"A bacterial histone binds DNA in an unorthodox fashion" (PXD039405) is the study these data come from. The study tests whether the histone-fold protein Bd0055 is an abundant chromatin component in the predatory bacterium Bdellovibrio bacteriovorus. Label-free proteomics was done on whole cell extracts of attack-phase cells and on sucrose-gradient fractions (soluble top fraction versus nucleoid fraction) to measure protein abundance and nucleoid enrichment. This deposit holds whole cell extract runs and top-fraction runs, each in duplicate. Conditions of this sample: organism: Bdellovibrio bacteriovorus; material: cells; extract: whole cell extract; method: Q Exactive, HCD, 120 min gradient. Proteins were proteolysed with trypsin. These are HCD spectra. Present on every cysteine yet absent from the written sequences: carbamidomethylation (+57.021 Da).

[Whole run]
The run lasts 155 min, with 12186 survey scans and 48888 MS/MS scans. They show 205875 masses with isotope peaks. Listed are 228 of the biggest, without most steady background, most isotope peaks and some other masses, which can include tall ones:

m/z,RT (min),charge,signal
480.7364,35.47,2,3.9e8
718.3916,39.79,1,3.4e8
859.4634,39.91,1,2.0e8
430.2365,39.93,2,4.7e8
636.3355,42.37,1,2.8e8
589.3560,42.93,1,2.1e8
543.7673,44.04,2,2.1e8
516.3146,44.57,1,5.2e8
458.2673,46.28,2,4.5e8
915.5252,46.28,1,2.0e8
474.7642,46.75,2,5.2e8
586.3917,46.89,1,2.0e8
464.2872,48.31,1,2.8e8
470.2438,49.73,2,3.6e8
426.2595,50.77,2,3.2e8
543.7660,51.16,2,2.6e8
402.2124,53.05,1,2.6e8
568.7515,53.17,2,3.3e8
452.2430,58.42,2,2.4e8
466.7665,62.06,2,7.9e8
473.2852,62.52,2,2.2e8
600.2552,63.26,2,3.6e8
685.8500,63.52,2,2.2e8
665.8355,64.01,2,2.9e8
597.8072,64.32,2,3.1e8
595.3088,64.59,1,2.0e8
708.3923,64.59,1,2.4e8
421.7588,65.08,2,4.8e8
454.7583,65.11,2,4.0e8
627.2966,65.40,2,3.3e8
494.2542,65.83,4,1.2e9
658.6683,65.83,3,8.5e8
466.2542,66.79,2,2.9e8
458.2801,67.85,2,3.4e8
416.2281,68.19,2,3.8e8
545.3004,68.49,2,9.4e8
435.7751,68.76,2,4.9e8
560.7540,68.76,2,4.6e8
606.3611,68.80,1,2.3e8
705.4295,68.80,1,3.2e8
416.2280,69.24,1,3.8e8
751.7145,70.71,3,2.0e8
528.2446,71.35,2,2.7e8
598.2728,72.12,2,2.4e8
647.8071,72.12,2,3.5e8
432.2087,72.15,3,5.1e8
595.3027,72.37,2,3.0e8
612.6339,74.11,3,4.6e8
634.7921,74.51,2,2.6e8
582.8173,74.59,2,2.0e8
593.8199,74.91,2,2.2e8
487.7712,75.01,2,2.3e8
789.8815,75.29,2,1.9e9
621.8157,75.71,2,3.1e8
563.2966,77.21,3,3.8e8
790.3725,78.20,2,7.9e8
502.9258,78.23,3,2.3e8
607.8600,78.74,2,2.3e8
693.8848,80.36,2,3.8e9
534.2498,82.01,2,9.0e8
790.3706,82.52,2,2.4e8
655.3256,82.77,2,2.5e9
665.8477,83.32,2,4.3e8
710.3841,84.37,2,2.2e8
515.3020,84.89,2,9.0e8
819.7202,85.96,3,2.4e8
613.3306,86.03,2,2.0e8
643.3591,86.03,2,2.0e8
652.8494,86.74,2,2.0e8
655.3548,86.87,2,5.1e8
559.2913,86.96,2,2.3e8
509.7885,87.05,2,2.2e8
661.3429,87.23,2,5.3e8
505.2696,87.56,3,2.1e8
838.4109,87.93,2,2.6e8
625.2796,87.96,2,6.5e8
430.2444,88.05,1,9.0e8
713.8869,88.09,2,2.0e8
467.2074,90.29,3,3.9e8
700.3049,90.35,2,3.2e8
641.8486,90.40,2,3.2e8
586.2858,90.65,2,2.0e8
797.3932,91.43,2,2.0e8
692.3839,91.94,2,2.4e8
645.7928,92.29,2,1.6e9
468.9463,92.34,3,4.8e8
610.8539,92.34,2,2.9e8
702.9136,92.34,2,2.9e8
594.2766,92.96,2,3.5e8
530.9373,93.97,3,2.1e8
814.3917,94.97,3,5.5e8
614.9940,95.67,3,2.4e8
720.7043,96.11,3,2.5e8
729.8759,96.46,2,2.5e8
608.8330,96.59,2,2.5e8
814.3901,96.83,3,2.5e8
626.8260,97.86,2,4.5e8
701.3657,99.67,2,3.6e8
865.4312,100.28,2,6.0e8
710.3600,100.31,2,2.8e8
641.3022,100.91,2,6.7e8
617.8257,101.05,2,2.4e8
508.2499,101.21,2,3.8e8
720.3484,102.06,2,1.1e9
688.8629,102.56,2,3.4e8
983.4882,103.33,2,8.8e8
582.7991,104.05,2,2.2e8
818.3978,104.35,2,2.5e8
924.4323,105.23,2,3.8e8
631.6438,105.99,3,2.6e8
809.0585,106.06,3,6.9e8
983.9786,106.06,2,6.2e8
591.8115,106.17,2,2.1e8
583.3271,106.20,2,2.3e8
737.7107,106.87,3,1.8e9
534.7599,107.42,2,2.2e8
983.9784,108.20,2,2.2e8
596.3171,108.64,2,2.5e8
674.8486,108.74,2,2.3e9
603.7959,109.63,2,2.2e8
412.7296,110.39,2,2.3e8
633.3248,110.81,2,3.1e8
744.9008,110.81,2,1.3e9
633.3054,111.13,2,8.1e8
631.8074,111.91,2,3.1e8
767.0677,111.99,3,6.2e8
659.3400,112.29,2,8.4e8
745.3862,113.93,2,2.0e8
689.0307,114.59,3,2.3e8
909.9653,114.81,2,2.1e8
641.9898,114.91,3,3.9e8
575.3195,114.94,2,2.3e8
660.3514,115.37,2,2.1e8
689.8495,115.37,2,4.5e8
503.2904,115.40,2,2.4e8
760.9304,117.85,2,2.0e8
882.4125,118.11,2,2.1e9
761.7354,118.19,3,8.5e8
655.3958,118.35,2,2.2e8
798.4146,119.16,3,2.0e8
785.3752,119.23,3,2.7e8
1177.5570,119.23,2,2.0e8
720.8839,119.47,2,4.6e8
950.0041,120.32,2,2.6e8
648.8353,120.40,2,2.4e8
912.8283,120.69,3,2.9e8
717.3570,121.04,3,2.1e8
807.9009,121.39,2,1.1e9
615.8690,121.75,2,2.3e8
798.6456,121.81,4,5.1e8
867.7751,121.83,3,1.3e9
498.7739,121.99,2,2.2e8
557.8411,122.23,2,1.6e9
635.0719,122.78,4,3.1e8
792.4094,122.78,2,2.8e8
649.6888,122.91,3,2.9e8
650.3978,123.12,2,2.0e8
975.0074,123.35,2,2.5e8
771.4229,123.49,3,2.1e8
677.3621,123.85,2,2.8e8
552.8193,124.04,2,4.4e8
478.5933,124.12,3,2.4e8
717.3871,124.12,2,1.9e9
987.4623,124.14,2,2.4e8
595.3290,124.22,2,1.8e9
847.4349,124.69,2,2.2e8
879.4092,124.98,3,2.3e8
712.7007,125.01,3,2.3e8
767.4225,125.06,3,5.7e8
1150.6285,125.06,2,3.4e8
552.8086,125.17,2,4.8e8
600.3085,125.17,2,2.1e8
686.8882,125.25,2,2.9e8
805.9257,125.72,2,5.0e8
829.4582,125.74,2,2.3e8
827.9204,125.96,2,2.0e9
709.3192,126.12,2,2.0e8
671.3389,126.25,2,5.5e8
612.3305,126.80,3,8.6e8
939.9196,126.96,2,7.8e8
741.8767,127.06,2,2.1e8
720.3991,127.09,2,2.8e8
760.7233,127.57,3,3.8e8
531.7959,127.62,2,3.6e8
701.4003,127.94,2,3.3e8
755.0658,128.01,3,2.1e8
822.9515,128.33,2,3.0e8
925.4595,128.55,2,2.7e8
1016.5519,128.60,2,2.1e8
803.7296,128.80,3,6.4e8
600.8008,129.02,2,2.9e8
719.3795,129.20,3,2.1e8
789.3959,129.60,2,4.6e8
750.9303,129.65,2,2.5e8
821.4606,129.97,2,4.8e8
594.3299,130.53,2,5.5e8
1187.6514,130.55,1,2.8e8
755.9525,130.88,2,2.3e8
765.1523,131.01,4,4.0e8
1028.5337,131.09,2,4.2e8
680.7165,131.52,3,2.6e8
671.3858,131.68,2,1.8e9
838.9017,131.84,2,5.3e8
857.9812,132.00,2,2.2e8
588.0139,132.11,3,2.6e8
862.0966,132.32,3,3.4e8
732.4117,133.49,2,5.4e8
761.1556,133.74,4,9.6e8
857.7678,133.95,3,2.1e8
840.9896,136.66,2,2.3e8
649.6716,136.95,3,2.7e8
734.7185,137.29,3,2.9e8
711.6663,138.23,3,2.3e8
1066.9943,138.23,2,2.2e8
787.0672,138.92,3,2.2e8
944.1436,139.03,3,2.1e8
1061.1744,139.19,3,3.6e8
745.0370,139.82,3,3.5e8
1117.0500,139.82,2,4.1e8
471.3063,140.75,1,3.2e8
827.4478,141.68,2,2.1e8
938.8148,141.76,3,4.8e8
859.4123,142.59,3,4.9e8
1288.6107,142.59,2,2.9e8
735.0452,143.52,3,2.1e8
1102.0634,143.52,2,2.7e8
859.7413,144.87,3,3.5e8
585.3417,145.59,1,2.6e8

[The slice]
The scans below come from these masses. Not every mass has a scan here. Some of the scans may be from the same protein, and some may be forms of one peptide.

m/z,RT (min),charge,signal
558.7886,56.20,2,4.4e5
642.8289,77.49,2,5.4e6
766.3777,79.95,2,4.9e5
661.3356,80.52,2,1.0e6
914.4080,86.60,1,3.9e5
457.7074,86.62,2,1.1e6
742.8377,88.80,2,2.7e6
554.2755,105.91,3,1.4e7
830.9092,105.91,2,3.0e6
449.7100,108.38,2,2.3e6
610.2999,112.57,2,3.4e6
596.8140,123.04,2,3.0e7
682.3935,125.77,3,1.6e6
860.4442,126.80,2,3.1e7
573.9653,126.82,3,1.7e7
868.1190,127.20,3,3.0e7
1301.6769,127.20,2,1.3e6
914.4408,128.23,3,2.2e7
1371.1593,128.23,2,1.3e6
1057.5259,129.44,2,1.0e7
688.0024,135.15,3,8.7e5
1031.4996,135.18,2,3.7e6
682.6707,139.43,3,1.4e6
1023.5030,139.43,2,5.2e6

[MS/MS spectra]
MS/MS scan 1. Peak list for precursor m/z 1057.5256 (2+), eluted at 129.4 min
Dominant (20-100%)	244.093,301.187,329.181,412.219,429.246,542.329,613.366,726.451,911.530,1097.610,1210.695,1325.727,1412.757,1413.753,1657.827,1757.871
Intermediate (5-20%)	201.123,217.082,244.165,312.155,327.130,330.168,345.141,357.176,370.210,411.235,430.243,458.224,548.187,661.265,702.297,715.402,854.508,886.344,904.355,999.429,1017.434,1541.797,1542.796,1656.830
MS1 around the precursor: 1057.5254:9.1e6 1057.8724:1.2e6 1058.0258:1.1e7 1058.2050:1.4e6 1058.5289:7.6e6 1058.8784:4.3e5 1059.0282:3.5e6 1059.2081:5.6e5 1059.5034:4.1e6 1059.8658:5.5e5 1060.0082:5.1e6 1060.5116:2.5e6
Peaks accounted for: 244.165 = y2 +PK | 301.187 = y3 +G | 429.246 = y4 +Q | 542.329 = y5 +I | 613.366 = y6 +A | 726.451 = y7 +I | 854.508 = y8 +Q | 911.530 = y9 +G | 1097.610 = y10 +W | 1210.695 = y11 +L | 1325.727 = y12 +D | 1412.757 = y13 +S | 1541.797 = y14 +E | 1656.830 = y15 +D | 1757.871 = y16 +T | 244.093 = b3 +GAD | 357.176 = b4 +I | 458.224 = b5 +T | 702.297 = b7 +DE | 904.355 = b9 +SD | 1017.434 = b10 +L | 411.235 = y4-H2O | 412.219 = y4-NH3 | 886.344 = b9-H2O | 999.429 = b10-H2O | 329.181 = a4 | 217.082 = int(TD) | 312.155 = int(DIT-H2O) | 330.168 = int(DIT) | 370.210 = int(GQIA) | 1413.753 = y13 M+1 | 1542.796 = y14 M+1 | 1657.827 = y15 M+1
Sequence: GADITDESDLWGQIAIQGPK (0.99)
From: Aminomethyltransferase (gcvT, Q6MQ03)

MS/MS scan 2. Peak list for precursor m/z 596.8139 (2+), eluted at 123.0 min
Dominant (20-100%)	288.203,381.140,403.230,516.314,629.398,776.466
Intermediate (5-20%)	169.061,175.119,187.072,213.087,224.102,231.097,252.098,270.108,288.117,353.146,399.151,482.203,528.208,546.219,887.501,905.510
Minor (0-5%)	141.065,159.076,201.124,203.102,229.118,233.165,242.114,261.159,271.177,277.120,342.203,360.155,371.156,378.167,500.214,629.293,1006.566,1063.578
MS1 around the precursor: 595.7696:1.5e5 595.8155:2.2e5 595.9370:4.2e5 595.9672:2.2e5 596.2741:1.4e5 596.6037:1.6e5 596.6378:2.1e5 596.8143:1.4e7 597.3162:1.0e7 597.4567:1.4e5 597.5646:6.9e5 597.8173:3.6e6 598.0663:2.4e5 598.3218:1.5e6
Peaks accounted for: 175.119 = y1 +R | 288.203 = y2 +I | 403.230 = y3 +D | 516.314 = y4 +L | 629.398 = y5 +L | 776.466 = y6 +F | 905.510 = y7 +E | 1063.578 = y9 +GT | 187.072 = b2 +EG | 288.117 = b3 +T | 271.177 = y2-NH3 | 887.501 = y7-H2O | 169.061 = b2-H2O | 270.108 = b3-H2O | 399.151 = b4-H2O | 546.219 = b5-H2O | 159.076 = a2 | 201.124 = int(LD-CO) | 203.102 = int(TE-CO) | 213.087 = int(TE-H2O) | 229.118 = int(LD) | 231.097 = int(TE) | 233.165 = int(FL-CO) | 261.159 = int(FL) | 277.120 = int(EF) | 342.203 = int(LLD) | 360.155 = int(TEF-H2O) | 378.167 = int(TEF)
Sequence: EGTEFLLDIR (0.99)
From: Aminomethyltransferase (gcvT, Q6MQ03)

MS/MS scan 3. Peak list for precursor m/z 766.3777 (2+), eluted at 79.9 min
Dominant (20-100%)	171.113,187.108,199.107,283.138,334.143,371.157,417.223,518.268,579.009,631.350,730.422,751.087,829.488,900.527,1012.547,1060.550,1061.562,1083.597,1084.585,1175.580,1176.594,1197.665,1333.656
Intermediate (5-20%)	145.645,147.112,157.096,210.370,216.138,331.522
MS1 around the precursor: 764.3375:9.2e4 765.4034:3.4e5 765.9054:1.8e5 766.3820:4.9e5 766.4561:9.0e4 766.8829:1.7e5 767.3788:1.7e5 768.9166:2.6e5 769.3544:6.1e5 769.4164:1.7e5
Peaks accounted for: 417.223 = y5 | 518.268 = y6 +T | 631.350 = y7 +L | 730.422 = y8 +V | 829.488 = y9 +V | 900.527 = y10 +A | 1060.550 = y11 +C | 1175.580 = y12 +D | 1333.656 = y14 +SA | 199.107 = b2 +TP | 171.113 = a2 | 371.157 = int(PSAD) | 1176.594 = y12 M+1
Sequence: TPSADCAVVLTGGAGR (0.99)
From: DUF218 domain-containing protein (Bd1767, Q6MM75)

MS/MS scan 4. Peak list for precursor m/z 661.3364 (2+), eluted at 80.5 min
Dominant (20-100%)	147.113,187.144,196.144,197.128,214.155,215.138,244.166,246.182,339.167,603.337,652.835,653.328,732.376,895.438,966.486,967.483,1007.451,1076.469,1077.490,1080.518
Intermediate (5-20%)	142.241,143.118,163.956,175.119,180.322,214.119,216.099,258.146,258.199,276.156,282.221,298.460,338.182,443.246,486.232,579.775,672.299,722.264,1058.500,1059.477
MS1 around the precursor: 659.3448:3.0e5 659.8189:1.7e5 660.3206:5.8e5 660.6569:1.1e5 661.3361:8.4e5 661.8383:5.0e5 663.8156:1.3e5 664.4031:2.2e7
Peaks accounted for: 147.113 = y1 +K | 246.182 = y2 +V | 603.337 = y5 +DEI | 732.376 = y6 +E | 895.438 = y7 +Y | 966.486 = y8 +A | 1080.518 = y9 +N | 1076.469 = b9 | 338.182 = b3-H2O | 339.167 = b3-NH3 | 1059.477 = b9-NH3 | 214.155 = a2 | 967.483 = y8 M+1
Sequence: QINAYEDEIVK (0.99)
From: Tetratricopeptide repeat protein (Bd1474, Q6MMZ5)

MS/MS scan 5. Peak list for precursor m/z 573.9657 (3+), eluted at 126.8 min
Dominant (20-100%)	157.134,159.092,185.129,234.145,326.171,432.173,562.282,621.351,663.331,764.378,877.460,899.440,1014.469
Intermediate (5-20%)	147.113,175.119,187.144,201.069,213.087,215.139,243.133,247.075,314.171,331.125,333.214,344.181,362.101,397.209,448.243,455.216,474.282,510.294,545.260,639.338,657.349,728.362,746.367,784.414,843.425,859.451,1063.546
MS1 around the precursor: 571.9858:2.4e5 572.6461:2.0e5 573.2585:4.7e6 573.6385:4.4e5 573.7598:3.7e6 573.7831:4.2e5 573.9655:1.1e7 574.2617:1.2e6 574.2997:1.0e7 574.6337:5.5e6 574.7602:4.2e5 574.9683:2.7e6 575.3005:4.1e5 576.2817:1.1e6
Peaks accounted for: 147.113 = y1 +K | 234.145 = y2 +S | 333.214 = y3 +V | 448.243 = y4 +D | 562.282 = y5 +N | 663.331 = y6 +T | 764.378 = y7 +T | 877.460 = y8 +L | 1063.546 = y9 +W | 185.129 = b2 +AL | 314.171 = b3 +E | 657.349 = b6 +TLE | 843.425 = b7 +W | 545.260 = y5-NH3 | 746.367 = y7-H2O | 859.451 = y8-H2O | 397.209 = b4-H2O | 510.294 = b5-H2O | 639.338 = b6-H2O | 157.134 = a2 | 187.144 = int(TL-CO) | 215.139 = int(TL) | 243.133 = int(LE) | 326.171 = int(LET-H2O) | 331.125 = int(TND) | 344.181 = int(LET) | 432.173 = int(TTND) | 159.092 = imm. W
Sequence: ALETLEWLTTNDVSK (0.99)
From: Aminomethyltransferase (gcvT, Q6MQ03)

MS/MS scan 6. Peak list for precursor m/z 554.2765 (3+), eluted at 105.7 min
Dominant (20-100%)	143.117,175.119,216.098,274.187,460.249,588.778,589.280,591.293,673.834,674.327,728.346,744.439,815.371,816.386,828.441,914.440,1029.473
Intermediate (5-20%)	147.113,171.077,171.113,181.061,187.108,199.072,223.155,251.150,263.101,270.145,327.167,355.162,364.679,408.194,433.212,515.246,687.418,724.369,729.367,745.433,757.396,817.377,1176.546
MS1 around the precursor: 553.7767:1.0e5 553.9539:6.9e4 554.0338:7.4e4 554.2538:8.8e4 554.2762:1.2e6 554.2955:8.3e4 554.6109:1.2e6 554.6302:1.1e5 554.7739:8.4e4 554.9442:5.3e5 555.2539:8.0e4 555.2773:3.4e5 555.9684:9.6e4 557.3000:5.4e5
Peaks accounted for: 175.119 = y1 +R | 274.187 = y2 +V | 460.249 = y4 +GE | 591.293 = y5 +M | 728.346 = y6 +H | 364.679 = y6²⁺ | 815.371 = y7 +S | 408.194 = y7²⁺ | 914.440 = y8 +V | 1029.473 = y9 +D | 515.246 = y9²⁺ | 1176.546 = y10 +F | 588.778 = y10²⁺ | 673.834 = y12²⁺ +GL | 216.098 = b2 +TN | 199.072 = b2-NH3 | 355.162 = b4-NH3 | 729.367 = b7-H2O | 143.117 = int(GL-CO) | 171.113 = int(GL) | 187.108 = int(VS) | 263.101 = int(FD) | 589.280 = y10²⁺ M+1
Sequence: TNVGLFDVSHMGEVR (0.99)
From: Aminomethyltransferase (gcvT, Q6MQ03)

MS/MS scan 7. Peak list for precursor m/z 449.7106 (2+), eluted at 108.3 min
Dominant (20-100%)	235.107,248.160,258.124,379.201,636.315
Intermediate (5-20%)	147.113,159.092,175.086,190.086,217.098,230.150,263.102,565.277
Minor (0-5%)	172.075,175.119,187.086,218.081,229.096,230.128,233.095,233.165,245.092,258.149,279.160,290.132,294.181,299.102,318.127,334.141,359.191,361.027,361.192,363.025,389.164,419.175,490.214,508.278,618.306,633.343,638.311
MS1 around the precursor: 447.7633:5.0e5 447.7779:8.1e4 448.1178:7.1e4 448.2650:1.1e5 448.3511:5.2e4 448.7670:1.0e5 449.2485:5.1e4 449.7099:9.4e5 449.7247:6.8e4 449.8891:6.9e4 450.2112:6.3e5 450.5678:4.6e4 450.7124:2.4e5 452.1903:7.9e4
Peaks accounted for: 147.113 = y1 +K | 248.160 = y2 +T | 379.201 = y3 +M | 565.277 = y4 +W | 636.315 = y5 +A | 263.102 = b2 +DF | 334.141 = b3 +A | 230.150 = y2-H2O | 361.192 = y3-H2O | 618.306 = y5-H2O | 245.092 = b2-H2O | 235.107 = a2 | 230.128 = int(AW-CO) | 233.095 = int(MT) | 258.124 = int(AW) | 290.132 = int(WM-CO) | 318.127 = int(WM) | 389.164 = int(AWM) | 419.175 = int(WMT) | 490.214 = int(AWMT) | 159.092 = imm. W
Sequence: DFAWMTK (0.99)
From: Aminomethyltransferase (gcvT, Q6MQ03)

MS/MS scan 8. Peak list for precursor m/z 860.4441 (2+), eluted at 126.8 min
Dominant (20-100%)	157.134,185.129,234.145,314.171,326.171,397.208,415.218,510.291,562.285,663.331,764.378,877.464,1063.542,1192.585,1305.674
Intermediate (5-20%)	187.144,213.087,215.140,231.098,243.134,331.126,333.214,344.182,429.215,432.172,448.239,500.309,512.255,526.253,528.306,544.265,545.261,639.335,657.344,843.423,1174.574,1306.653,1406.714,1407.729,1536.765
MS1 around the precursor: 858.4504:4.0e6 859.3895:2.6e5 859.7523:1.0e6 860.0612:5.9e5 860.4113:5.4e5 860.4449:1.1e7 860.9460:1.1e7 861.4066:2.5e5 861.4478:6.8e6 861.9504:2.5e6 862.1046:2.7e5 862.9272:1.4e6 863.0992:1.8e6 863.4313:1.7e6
Same neutral mass as scan 5, at another charge and at about the same time. The peaks in common include scan 5's y2, y3, y4, y5, y6, y7, y8 and y9.
Peaks accounted for: 234.145 = y2 +SK | 333.214 = y3 +V | 448.239 = y4 +D | 562.285 = y5 +N | 663.331 = y6 +T | 764.378 = y7 +T | 877.464 = y8 +L | 1063.542 = y9 +W | 1192.585 = y10 +E | 1305.674 = y11 +L | 1406.714 = y12 +T | 185.129 = b2 +AL | 314.171 = b3 +E | 415.218 = b4 +T | 528.306 = b5 +L | 657.344 = b6 +E | 843.423 = b7 +W | 545.261 = y5-NH3 | 1174.574 = y10-H2O | 397.208 = b4-H2O | 510.291 = b5-H2O | 639.335 = b6-H2O | 157.134 = a2 | 500.309 = a5 | 187.144 = int(TL-CO) | 213.087 = int(ET-H2O) | 215.140 = int(TL) | 231.098 = int(ET) | 243.134 = int(LE) | 326.171 = int(LET-H2O) | 331.126 = int(TND) | 344.182 = int(LET) | 429.215 = int(LEW) | 432.172 = int(TTND)
Sequence: ALETLEWLTTNDVSK (0.99)
From: Aminomethyltransferase (gcvT, Q6MQ03)

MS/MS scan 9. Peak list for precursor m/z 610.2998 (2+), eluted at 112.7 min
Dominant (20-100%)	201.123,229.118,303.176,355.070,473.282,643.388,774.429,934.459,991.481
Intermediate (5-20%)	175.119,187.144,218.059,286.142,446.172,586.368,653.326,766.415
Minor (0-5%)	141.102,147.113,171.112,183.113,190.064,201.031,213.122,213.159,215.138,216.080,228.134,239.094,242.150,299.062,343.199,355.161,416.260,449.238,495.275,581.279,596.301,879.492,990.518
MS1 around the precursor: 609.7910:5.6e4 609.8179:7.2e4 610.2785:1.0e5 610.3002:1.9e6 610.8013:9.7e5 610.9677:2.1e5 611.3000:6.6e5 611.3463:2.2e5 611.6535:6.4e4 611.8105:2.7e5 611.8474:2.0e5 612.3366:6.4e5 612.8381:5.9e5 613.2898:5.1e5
Peaks accounted for: 175.119 = y1 +R | 303.176 = y3 +GA | 416.260 = y4 +L | 473.282 = y5 +G | 586.368 = y6 +I | 643.388 = y7 +G | 774.429 = y8 +M | 934.459 = y9 +C | 991.481 = y10 +G | 229.118 = b2 +DL | 286.142 = b3 +G | 446.172 = b4 +C | 201.123 = a2 | 171.112 = int(LG) | 190.064 = int(GC-CO) | 218.059 = int(GC) | 228.134 = int(GIG) | 242.150 = int(LGA)
Sequence: DLGCMGIGLGAR (0.99)
From: Aminomethyltransferase (gcvT, Q6MQ03)

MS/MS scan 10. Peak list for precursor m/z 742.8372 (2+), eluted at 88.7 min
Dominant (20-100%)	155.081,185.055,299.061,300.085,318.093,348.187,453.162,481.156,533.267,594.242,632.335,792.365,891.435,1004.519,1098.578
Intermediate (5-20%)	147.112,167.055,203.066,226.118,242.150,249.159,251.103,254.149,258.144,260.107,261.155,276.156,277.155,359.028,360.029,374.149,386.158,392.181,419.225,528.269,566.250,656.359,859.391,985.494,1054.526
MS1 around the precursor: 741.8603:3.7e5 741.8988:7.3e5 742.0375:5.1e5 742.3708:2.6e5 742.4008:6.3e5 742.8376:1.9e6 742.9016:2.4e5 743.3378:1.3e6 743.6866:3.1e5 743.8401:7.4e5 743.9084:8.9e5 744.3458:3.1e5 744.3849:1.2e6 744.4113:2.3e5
Peaks accounted for: 147.112 = y1 +K | 261.155 = y2 +N | 348.187 = y3 +S | 419.225 = y4 +A | 533.267 = y5 +N | 632.335 = y6 +V | 792.365 = y7 +C | 891.435 = y8 +V | 1004.519 = y9 +L | 203.066 = b2 +DS | 318.093 = b3 +D | 481.156 = b4 +Y | 594.242 = b5 +L | 185.055 = b2-H2O | 300.085 = b3-H2O | 453.162 = a4 | 249.159 = int(YL-CO) | 260.107 = int(VC) | 277.155 = int(YL) | 374.149 = int(CVN) | 392.181 = int(DYL)
Sequence: DSDYLVCVNASNK (0.99)
From: Aminomethyltransferase (gcvT, Q6MQ03)

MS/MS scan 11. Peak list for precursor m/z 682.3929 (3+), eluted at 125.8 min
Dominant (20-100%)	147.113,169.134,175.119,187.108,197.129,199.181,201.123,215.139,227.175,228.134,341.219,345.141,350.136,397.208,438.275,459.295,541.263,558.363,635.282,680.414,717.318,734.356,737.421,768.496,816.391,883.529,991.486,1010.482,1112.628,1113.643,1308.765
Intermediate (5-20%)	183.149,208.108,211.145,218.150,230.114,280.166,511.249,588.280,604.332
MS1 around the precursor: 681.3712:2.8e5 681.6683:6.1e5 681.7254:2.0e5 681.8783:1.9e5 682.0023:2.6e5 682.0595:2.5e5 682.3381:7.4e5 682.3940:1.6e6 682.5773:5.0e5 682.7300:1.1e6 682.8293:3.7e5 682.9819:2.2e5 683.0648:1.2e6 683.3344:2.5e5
Peaks accounted for: 147.113 = y1 +K | 218.150 = y2 +A | 459.295 = y4 +QL | 558.363 = y5 +V | 768.496 = y7 +PL | 883.529 = y8 +D | 1112.628 = y10 +TQ | 1308.765 = y12 +PV | 227.175 = b2 +IL | 341.219 = b3 +N | 438.275 = b4 +P | 737.421 = b7 +VAE | 201.123 = y2-NH3 | 199.181 = a2 | 169.134 = int(PV-CO) | 183.149 = int(PL-CO) | 197.129 = int(PV) | 211.145 = int(PL) | 228.134 = int(LN) | 230.114 = int(TQ) | 345.141 = int(TQD) | 397.208 = int(PVAE) | 541.263 = int(PVTQD)
Sequence: ILNPVAEPVTQDPLVQLAK (0.99)
From: Tetratricopeptide repeat protein (Bd1474, Q6MMZ5)
Apparently also in the isolation window: ADYVVFNGSVGSLVGDNAMK (3+), giving 350.136 = b3 | 635.282 = y6 | 734.356 = y7 | 991.486 = y10

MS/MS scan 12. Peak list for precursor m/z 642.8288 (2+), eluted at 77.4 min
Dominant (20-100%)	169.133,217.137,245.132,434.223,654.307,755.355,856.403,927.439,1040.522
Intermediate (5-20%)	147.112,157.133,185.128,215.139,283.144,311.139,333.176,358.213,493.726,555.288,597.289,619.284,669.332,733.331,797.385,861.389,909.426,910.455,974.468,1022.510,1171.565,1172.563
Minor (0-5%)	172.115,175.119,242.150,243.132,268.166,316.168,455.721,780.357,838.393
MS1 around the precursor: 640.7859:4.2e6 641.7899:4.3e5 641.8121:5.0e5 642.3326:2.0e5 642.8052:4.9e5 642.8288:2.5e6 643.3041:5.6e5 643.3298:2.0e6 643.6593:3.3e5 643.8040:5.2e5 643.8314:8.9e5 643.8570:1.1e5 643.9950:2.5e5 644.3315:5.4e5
Peaks accounted for: 147.112 = y1 +K | 333.176 = y3 +GE | 434.223 = y4 +T | 597.289 = y5 +Y | 654.307 = y6 +G | 755.355 = y7 +T | 856.403 = y8 +T | 927.439 = y9 +A | 1040.522 = y10 +I | 1171.565 = y11 +M | 245.132 = b2 +IM | 358.213 = b3 +I | 838.393 = y8-H2O | 909.426 = y9-H2O | 1022.510 = y10-H2O | 217.137 = a2 | 157.133 = int(IA-CO) | 185.128 = int(IA) | 316.168 = int(MIA) | 1172.563 = y11 M+1
Sequence: IMIATTGYTGEK (0.99)
From: Aminomethyltransferase (gcvT, Q6MQ03)

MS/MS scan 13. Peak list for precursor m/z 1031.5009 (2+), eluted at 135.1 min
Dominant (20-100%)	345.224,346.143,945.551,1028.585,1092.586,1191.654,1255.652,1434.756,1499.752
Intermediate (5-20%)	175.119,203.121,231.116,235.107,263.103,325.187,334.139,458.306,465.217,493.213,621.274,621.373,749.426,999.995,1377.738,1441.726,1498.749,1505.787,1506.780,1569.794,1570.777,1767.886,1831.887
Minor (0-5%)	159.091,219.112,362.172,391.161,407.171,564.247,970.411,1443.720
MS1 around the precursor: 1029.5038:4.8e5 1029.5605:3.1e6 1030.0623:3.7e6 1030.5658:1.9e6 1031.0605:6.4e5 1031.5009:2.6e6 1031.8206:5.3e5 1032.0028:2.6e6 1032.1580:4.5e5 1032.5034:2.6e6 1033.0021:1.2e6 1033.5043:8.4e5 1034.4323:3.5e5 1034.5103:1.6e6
Peaks accounted for: 175.119 = y1 +R | 345.224 = y3 +GL | 458.306 = y4 +I | 621.373 = y5 +Y | 749.426 = y6 +Q | 945.551 = y8 +PV | 1092.586 = y9 +M(ox) | 1255.652 = y10 +Y | 1441.726 = y11 +W | 1498.749 = y12 +G | 1569.794 = y13 +A | 1831.887 = y15 +DF | 231.116 = b2 +MV | 346.143 = b3 +D | 493.213 = b4 +F | 564.247 = b5 +A | 621.274 = b6 +G | 970.411 = b8 +WY | 1028.585 = y9-CH4SO | 1191.654 = y10-CH4SO | 1377.738 = y11-CH4SO | 1434.756 = y12-CH4SO | 1505.787 = y13-CH4SO | 1767.886 = y15-CH4SO | 203.121 = a2 | 465.217 = a4 | 219.112 = int(FA) | 235.107 = int(DF-CO) | 263.103 = int(DF) | 325.187 = int(PVQ) | 334.139 = int(DFA) | 362.172 = int(VDF) | 391.161 = int(DFAG) | 407.171 = int(GWY) | 159.091 = imm. W | 1499.752 = y12 M+1 | 1506.780 = y13-CH4SO M+1
Sequence: MVDFAGWYM(ox)PVQYIGLR (0.99)
From: Aminomethyltransferase (gcvT, Q6MQ03)

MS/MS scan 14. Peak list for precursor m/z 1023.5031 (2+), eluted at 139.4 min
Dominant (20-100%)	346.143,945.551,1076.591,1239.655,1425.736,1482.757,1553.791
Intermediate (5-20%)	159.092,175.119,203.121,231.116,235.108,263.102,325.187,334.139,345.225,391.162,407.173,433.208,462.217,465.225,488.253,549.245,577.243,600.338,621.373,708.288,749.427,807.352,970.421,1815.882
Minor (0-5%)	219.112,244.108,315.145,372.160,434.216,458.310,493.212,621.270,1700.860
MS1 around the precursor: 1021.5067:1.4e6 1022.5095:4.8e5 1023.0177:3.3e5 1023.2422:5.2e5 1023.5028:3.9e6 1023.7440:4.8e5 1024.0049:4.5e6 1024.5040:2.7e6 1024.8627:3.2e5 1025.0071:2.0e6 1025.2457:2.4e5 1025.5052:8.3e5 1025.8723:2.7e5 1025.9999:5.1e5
Relative to scan 13, this peptide measures about 16.00 Da lighter. The peaks in common include that scan's b6, b8, y1, y3, y4, y5, y6 and y8. Shifted by that mass: scan 13's y9 to 1076.591, y10 to 1239.655, y11 to 1425.736, y12 to 1482.757, y13 to 1553.791.
Peaks accounted for: 175.119 = y1 +R | 345.225 = y3 +GL | 458.310 = y4 +I | 621.373 = y5 +Y | 749.427 = y6 +Q | 945.551 = y8 +PV | 1076.591 = y9 +M | 1239.655 = y10 +Y | 1425.736 = y11 +W | 1482.757 = y12 +G | 1553.791 = y13 +A | 1700.860 = y14 +F | 1815.882 = y15 +D | 231.116 = b2 +MV | 346.143 = b3 +D | 493.212 = b4 +F | 621.270 = b6 +AG | 807.352 = b7 +W | 970.421 = b8 +Y | 203.121 = a2 | 219.112 = int(FA) | 235.108 = int(DF-CO) | 244.108 = int(GW) | 263.102 = int(DF) | 315.145 = int(AGW) | 325.187 = int(PVQ) | 334.139 = int(DFA) | 391.162 = int(DFAG) | 407.173 = int(GWY) | 433.208 = int(VDFA) | 462.217 = int(FAGW) | 488.253 = int(PVQY) | 159.092 = imm. W
Sequence: MVDFAGWYMPVQYIGLR (0.99)
From: Aminomethyltransferase (gcvT, Q6MQ03)

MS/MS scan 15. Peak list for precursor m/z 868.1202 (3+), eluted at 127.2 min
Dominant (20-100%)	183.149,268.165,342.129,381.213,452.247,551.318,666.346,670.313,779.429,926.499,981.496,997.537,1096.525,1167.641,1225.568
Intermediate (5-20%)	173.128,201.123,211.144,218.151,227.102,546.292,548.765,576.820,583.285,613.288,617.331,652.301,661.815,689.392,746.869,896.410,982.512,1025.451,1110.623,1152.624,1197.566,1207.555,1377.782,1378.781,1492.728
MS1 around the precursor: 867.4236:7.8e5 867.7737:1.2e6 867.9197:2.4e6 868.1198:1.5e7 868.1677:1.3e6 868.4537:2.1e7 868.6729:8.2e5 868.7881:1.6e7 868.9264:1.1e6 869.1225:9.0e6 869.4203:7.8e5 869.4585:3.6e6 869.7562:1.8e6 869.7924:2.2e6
Peaks accounted for: 218.151 = y2 +AK | 381.213 = y3 +Y | 452.247 = y4 +A | 551.318 = y5 +V | 666.346 = y6 +D | 779.429 = y7 +I | 926.499 = y8 +F | 997.537 = y9 +A | 1110.623 = y10 +I | 1167.641 = y11 +G | 1377.782 = y13 +PI | 689.392 = y13²⁺ | 201.123 = b2 +VT | 583.285 = b6 | 670.313 = b7 +S | 981.496 = b10 +PTL | 1096.525 = b11 +D | 548.765 = b11²⁺ | 1225.568 = b12 +E | 613.288 = b12²⁺ | 661.815 = b13²⁺ +P | 1492.728 = b15 +IG | 746.869 = b15²⁺ | 652.301 = b7-H2O | 1207.555 = b12-H2O | 173.128 = a2 | 183.149 = int(PI-CO) | 211.144 = int(PI) | 227.102 = int(EP) | 268.165 = int(PIG) | 342.129 = int(DEP) | 1378.781 = y13 M+1
Sequence: VTSGTHSPTLDEPIGIAFIDVAYAK (0.99)
From: Aminomethyltransferase (gcvT, Q6MQ03)

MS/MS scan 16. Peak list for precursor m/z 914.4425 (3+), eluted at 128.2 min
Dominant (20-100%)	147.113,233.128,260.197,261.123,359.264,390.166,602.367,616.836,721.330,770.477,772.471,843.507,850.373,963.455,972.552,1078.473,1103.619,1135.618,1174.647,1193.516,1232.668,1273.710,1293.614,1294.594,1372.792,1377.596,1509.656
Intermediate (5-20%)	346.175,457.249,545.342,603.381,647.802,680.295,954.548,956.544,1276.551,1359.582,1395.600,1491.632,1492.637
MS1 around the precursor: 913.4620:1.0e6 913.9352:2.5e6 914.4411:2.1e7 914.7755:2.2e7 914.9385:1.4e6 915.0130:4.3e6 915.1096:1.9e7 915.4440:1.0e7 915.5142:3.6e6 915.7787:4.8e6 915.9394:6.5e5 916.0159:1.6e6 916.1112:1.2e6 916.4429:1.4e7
Peaks accounted for: 147.113 = y1 +K | 260.197 = y2 +I | 359.264 = y3 +V | 545.342 = y4 +W | 602.367 = y5 +G | 772.471 = y7 +GL | 843.507 = y8 +A | 972.552 = y9 +E | 1135.618 = y10 +Y | 1232.668 = y11 +P | 616.836 = y11²⁺ | 721.330 = b6 | 850.373 = b7 +E | 963.455 = b8 +I | 1078.473 = b9 +D | 1193.516 = b10 +D | 1395.600 = b12 +TT | 1509.656 = b13 +N | 954.548 = y9-H2O | 346.175 = b3-H2O | 1276.551 = b11-H2O | 1377.596 = b12-H2O | 1491.632 = b13-H2O | 233.128 = int(PY-CO) | 261.123 = int(PY) | 390.166 = int(PYE) | 1492.637 = b13-H2O M+1
Sequence: YSLYGHEIDDTTNPYEAGLGWVIK (0.99)
From: Aminomethyltransferase (gcvT, Q6MQ03)

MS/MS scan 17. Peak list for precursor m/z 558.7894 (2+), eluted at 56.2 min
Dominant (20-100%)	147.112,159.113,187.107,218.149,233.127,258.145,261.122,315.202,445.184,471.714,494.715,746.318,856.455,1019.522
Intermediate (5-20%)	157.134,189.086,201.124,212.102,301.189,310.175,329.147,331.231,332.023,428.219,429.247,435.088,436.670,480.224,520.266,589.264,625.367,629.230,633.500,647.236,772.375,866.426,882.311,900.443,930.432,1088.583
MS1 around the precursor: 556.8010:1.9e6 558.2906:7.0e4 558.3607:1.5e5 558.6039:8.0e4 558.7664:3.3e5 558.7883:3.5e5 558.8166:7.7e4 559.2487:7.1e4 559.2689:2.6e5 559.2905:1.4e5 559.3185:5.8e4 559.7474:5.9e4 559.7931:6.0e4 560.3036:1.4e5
Peaks accounted for: 147.112 = y1 +K | 218.149 = y2 +A | 315.202 = y3 +P | 429.247 = y4 +N | 856.455 = y8 | 1019.522 = y9 +Y | 261.122 = b2 +PY | 589.264 = b5 +NDV | 201.124 = y2-NH3 | 233.127 = a2 | 329.147 = int(NDV)
Sequence: PYNDVVNPAK (0.99)
From: Tetratricopeptide repeat protein (Bd1474, Q6MMZ5)

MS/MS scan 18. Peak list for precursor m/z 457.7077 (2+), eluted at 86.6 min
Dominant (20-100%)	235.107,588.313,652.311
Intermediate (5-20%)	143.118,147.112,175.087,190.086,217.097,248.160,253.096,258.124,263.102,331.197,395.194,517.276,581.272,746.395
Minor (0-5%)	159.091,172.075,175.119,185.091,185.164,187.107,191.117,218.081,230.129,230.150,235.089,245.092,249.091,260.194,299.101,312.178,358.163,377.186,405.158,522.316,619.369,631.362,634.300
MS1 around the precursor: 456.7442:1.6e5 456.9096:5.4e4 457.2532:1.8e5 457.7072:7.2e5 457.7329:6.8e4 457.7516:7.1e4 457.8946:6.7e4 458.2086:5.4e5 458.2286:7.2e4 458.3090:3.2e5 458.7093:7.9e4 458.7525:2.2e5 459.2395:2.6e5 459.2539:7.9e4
Relative to scan 7, this peptide measures about 15.99 Da heavier. Shared peaks include scan 7's b2, y1 and y2. Moved by the same mass: scan 7's y3 to 395.194, y4 to 581.272, y5 to 652.311.
Peaks accounted for: 147.112 = y1 +K | 248.160 = y2 +T | 395.194 = y3 +M(ox) | 581.272 = y4 +W | 652.311 = y5 +A | 263.102 = b2 +DF | 230.150 = y2-H2O | 331.197 = y3-CH4SO | 377.186 = y3-H2O | 517.276 = y4-CH4SO | 588.313 = y5-CH4SO | 634.300 = y5-H2O | 245.092 = b2-H2O | 235.107 = a2 | 230.129 = int(AW-CO) | 249.091 = int(M(ox)T) | 258.124 = int(AW) | 405.158 = int(AWM(ox)) | 159.091 = imm. W
Sequence: DFAWM(ox)TK (0.99)
From: Aminomethyltransferase (gcvT, Q6MQ03)

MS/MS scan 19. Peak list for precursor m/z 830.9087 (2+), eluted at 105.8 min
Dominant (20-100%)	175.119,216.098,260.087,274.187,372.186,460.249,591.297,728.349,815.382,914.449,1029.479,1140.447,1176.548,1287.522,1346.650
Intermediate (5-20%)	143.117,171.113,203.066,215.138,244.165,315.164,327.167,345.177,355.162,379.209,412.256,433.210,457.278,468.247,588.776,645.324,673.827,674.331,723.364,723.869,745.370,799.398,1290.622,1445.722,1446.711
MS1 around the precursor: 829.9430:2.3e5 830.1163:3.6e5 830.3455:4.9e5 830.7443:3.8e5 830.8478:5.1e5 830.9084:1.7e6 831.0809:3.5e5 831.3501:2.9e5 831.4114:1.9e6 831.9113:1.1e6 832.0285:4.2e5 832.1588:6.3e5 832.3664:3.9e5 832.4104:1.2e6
The same neutral mass as scan 6, in a different charge state and at about the same time. Recurring here: that scan's y5, y6, y7, y8, y9, y10, y10²⁺ and y12²⁺.
Peaks accounted for: 175.119 = y1 +R | 274.187 = y2 +V | 460.249 = y4 +GE | 591.297 = y5 +M | 728.349 = y6 +H | 815.382 = y7 +S | 914.449 = y8 +V | 1029.479 = y9 +D | 1176.548 = y10 +F | 588.776 = y10²⁺ | 645.324 = y11²⁺ +L | 1346.650 = y12 +G | 673.827 = y12²⁺ | 1445.722 = y13 +V | 723.364 = y13²⁺ | 216.098 = b2 +TN | 315.164 = b3 +V | 372.186 = b4 +G | 355.162 = b4-NH3 | 468.247 = b5-NH3 | 143.117 = int(GL-CO) | 171.113 = int(GL) | 433.210 = int(GLFD) | 674.331 = y12²⁺ M+1
Sequence: TNVGLFDVSHMGEVR (0.99)
From: Aminomethyltransferase (gcvT, Q6MQ03)

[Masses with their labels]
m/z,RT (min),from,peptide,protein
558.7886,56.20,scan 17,PYNDVVNPAK,Tetratricopeptide repeat protein (Q6MMZ5)
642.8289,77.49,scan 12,IMIATTGYTGEK,gcvT
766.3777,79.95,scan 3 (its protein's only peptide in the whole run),TPSADCAVVLTGGAGR,DUF218 domain-containing protein (Q6MM75) (rests on one peptide)
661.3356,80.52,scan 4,QINAYEDEIVK,Tetratricopeptide repeat protein (Q6MMZ5)
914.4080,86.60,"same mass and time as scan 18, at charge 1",DFAWM(ox)TK,gcvT
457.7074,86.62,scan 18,DFAWM(ox)TK,gcvT
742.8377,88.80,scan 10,DSDYLVCVNASNK,gcvT
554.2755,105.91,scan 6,TNVGLFDVSHMGEVR,gcvT
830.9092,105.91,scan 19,TNVGLFDVSHMGEVR,gcvT
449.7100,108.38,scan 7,DFAWMTK,gcvT
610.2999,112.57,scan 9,DLGCMGIGLGAR,gcvT
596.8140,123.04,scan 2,EGTEFLLDIR,gcvT
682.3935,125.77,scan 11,ILNPVAEPVTQDPLVQLAK,Tetratricopeptide repeat protein (Q6MMZ5)
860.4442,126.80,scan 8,ALETLEWLTTNDVSK,gcvT
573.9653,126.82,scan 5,ALETLEWLTTNDVSK,gcvT
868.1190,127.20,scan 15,VTSGTHSPTLDEPIGIAFIDVAYAK,gcvT
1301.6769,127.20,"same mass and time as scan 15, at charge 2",VTSGTHSPTLDEPIGIAFIDVAYAK,gcvT
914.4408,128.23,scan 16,YSLYGHEIDDTTNPYEAGLGWVIK,gcvT
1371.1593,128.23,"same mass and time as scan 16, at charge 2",YSLYGHEIDDTTNPYEAGLGWVIK,gcvT
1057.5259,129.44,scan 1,GADITDESDLWGQIAIQGPK,gcvT
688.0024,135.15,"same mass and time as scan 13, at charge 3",MVDFAGWYM(ox)PVQYIGLR,gcvT
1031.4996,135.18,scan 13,MVDFAGWYM(ox)PVQYIGLR,gcvT
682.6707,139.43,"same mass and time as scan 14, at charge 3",MVDFAGWYMPVQYIGLR,gcvT
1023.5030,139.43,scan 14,MVDFAGWYMPVQYIGLR,gcvT

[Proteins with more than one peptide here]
- Scans 1, 2, 5, 6, 7, 8, 9, 10, 12, 13, 14, 15, 16, 18 and 19: 11 peptides of Aminomethyltransferase (gcvT, Q6MQ03). These scans cover residues 17-33, 41-55, 61-75, 105-117, 120-126, 130-149, 180-191, 215-226, 235-258 and 310-344 of its 360 residues.
- Scans 4, 11 and 17: 3 peptides of Tetratricopeptide repeat protein (Bd1474, Q6MMZ5). These scans cover residues 118-127, 143-161 and 510-520 of its 713 residues.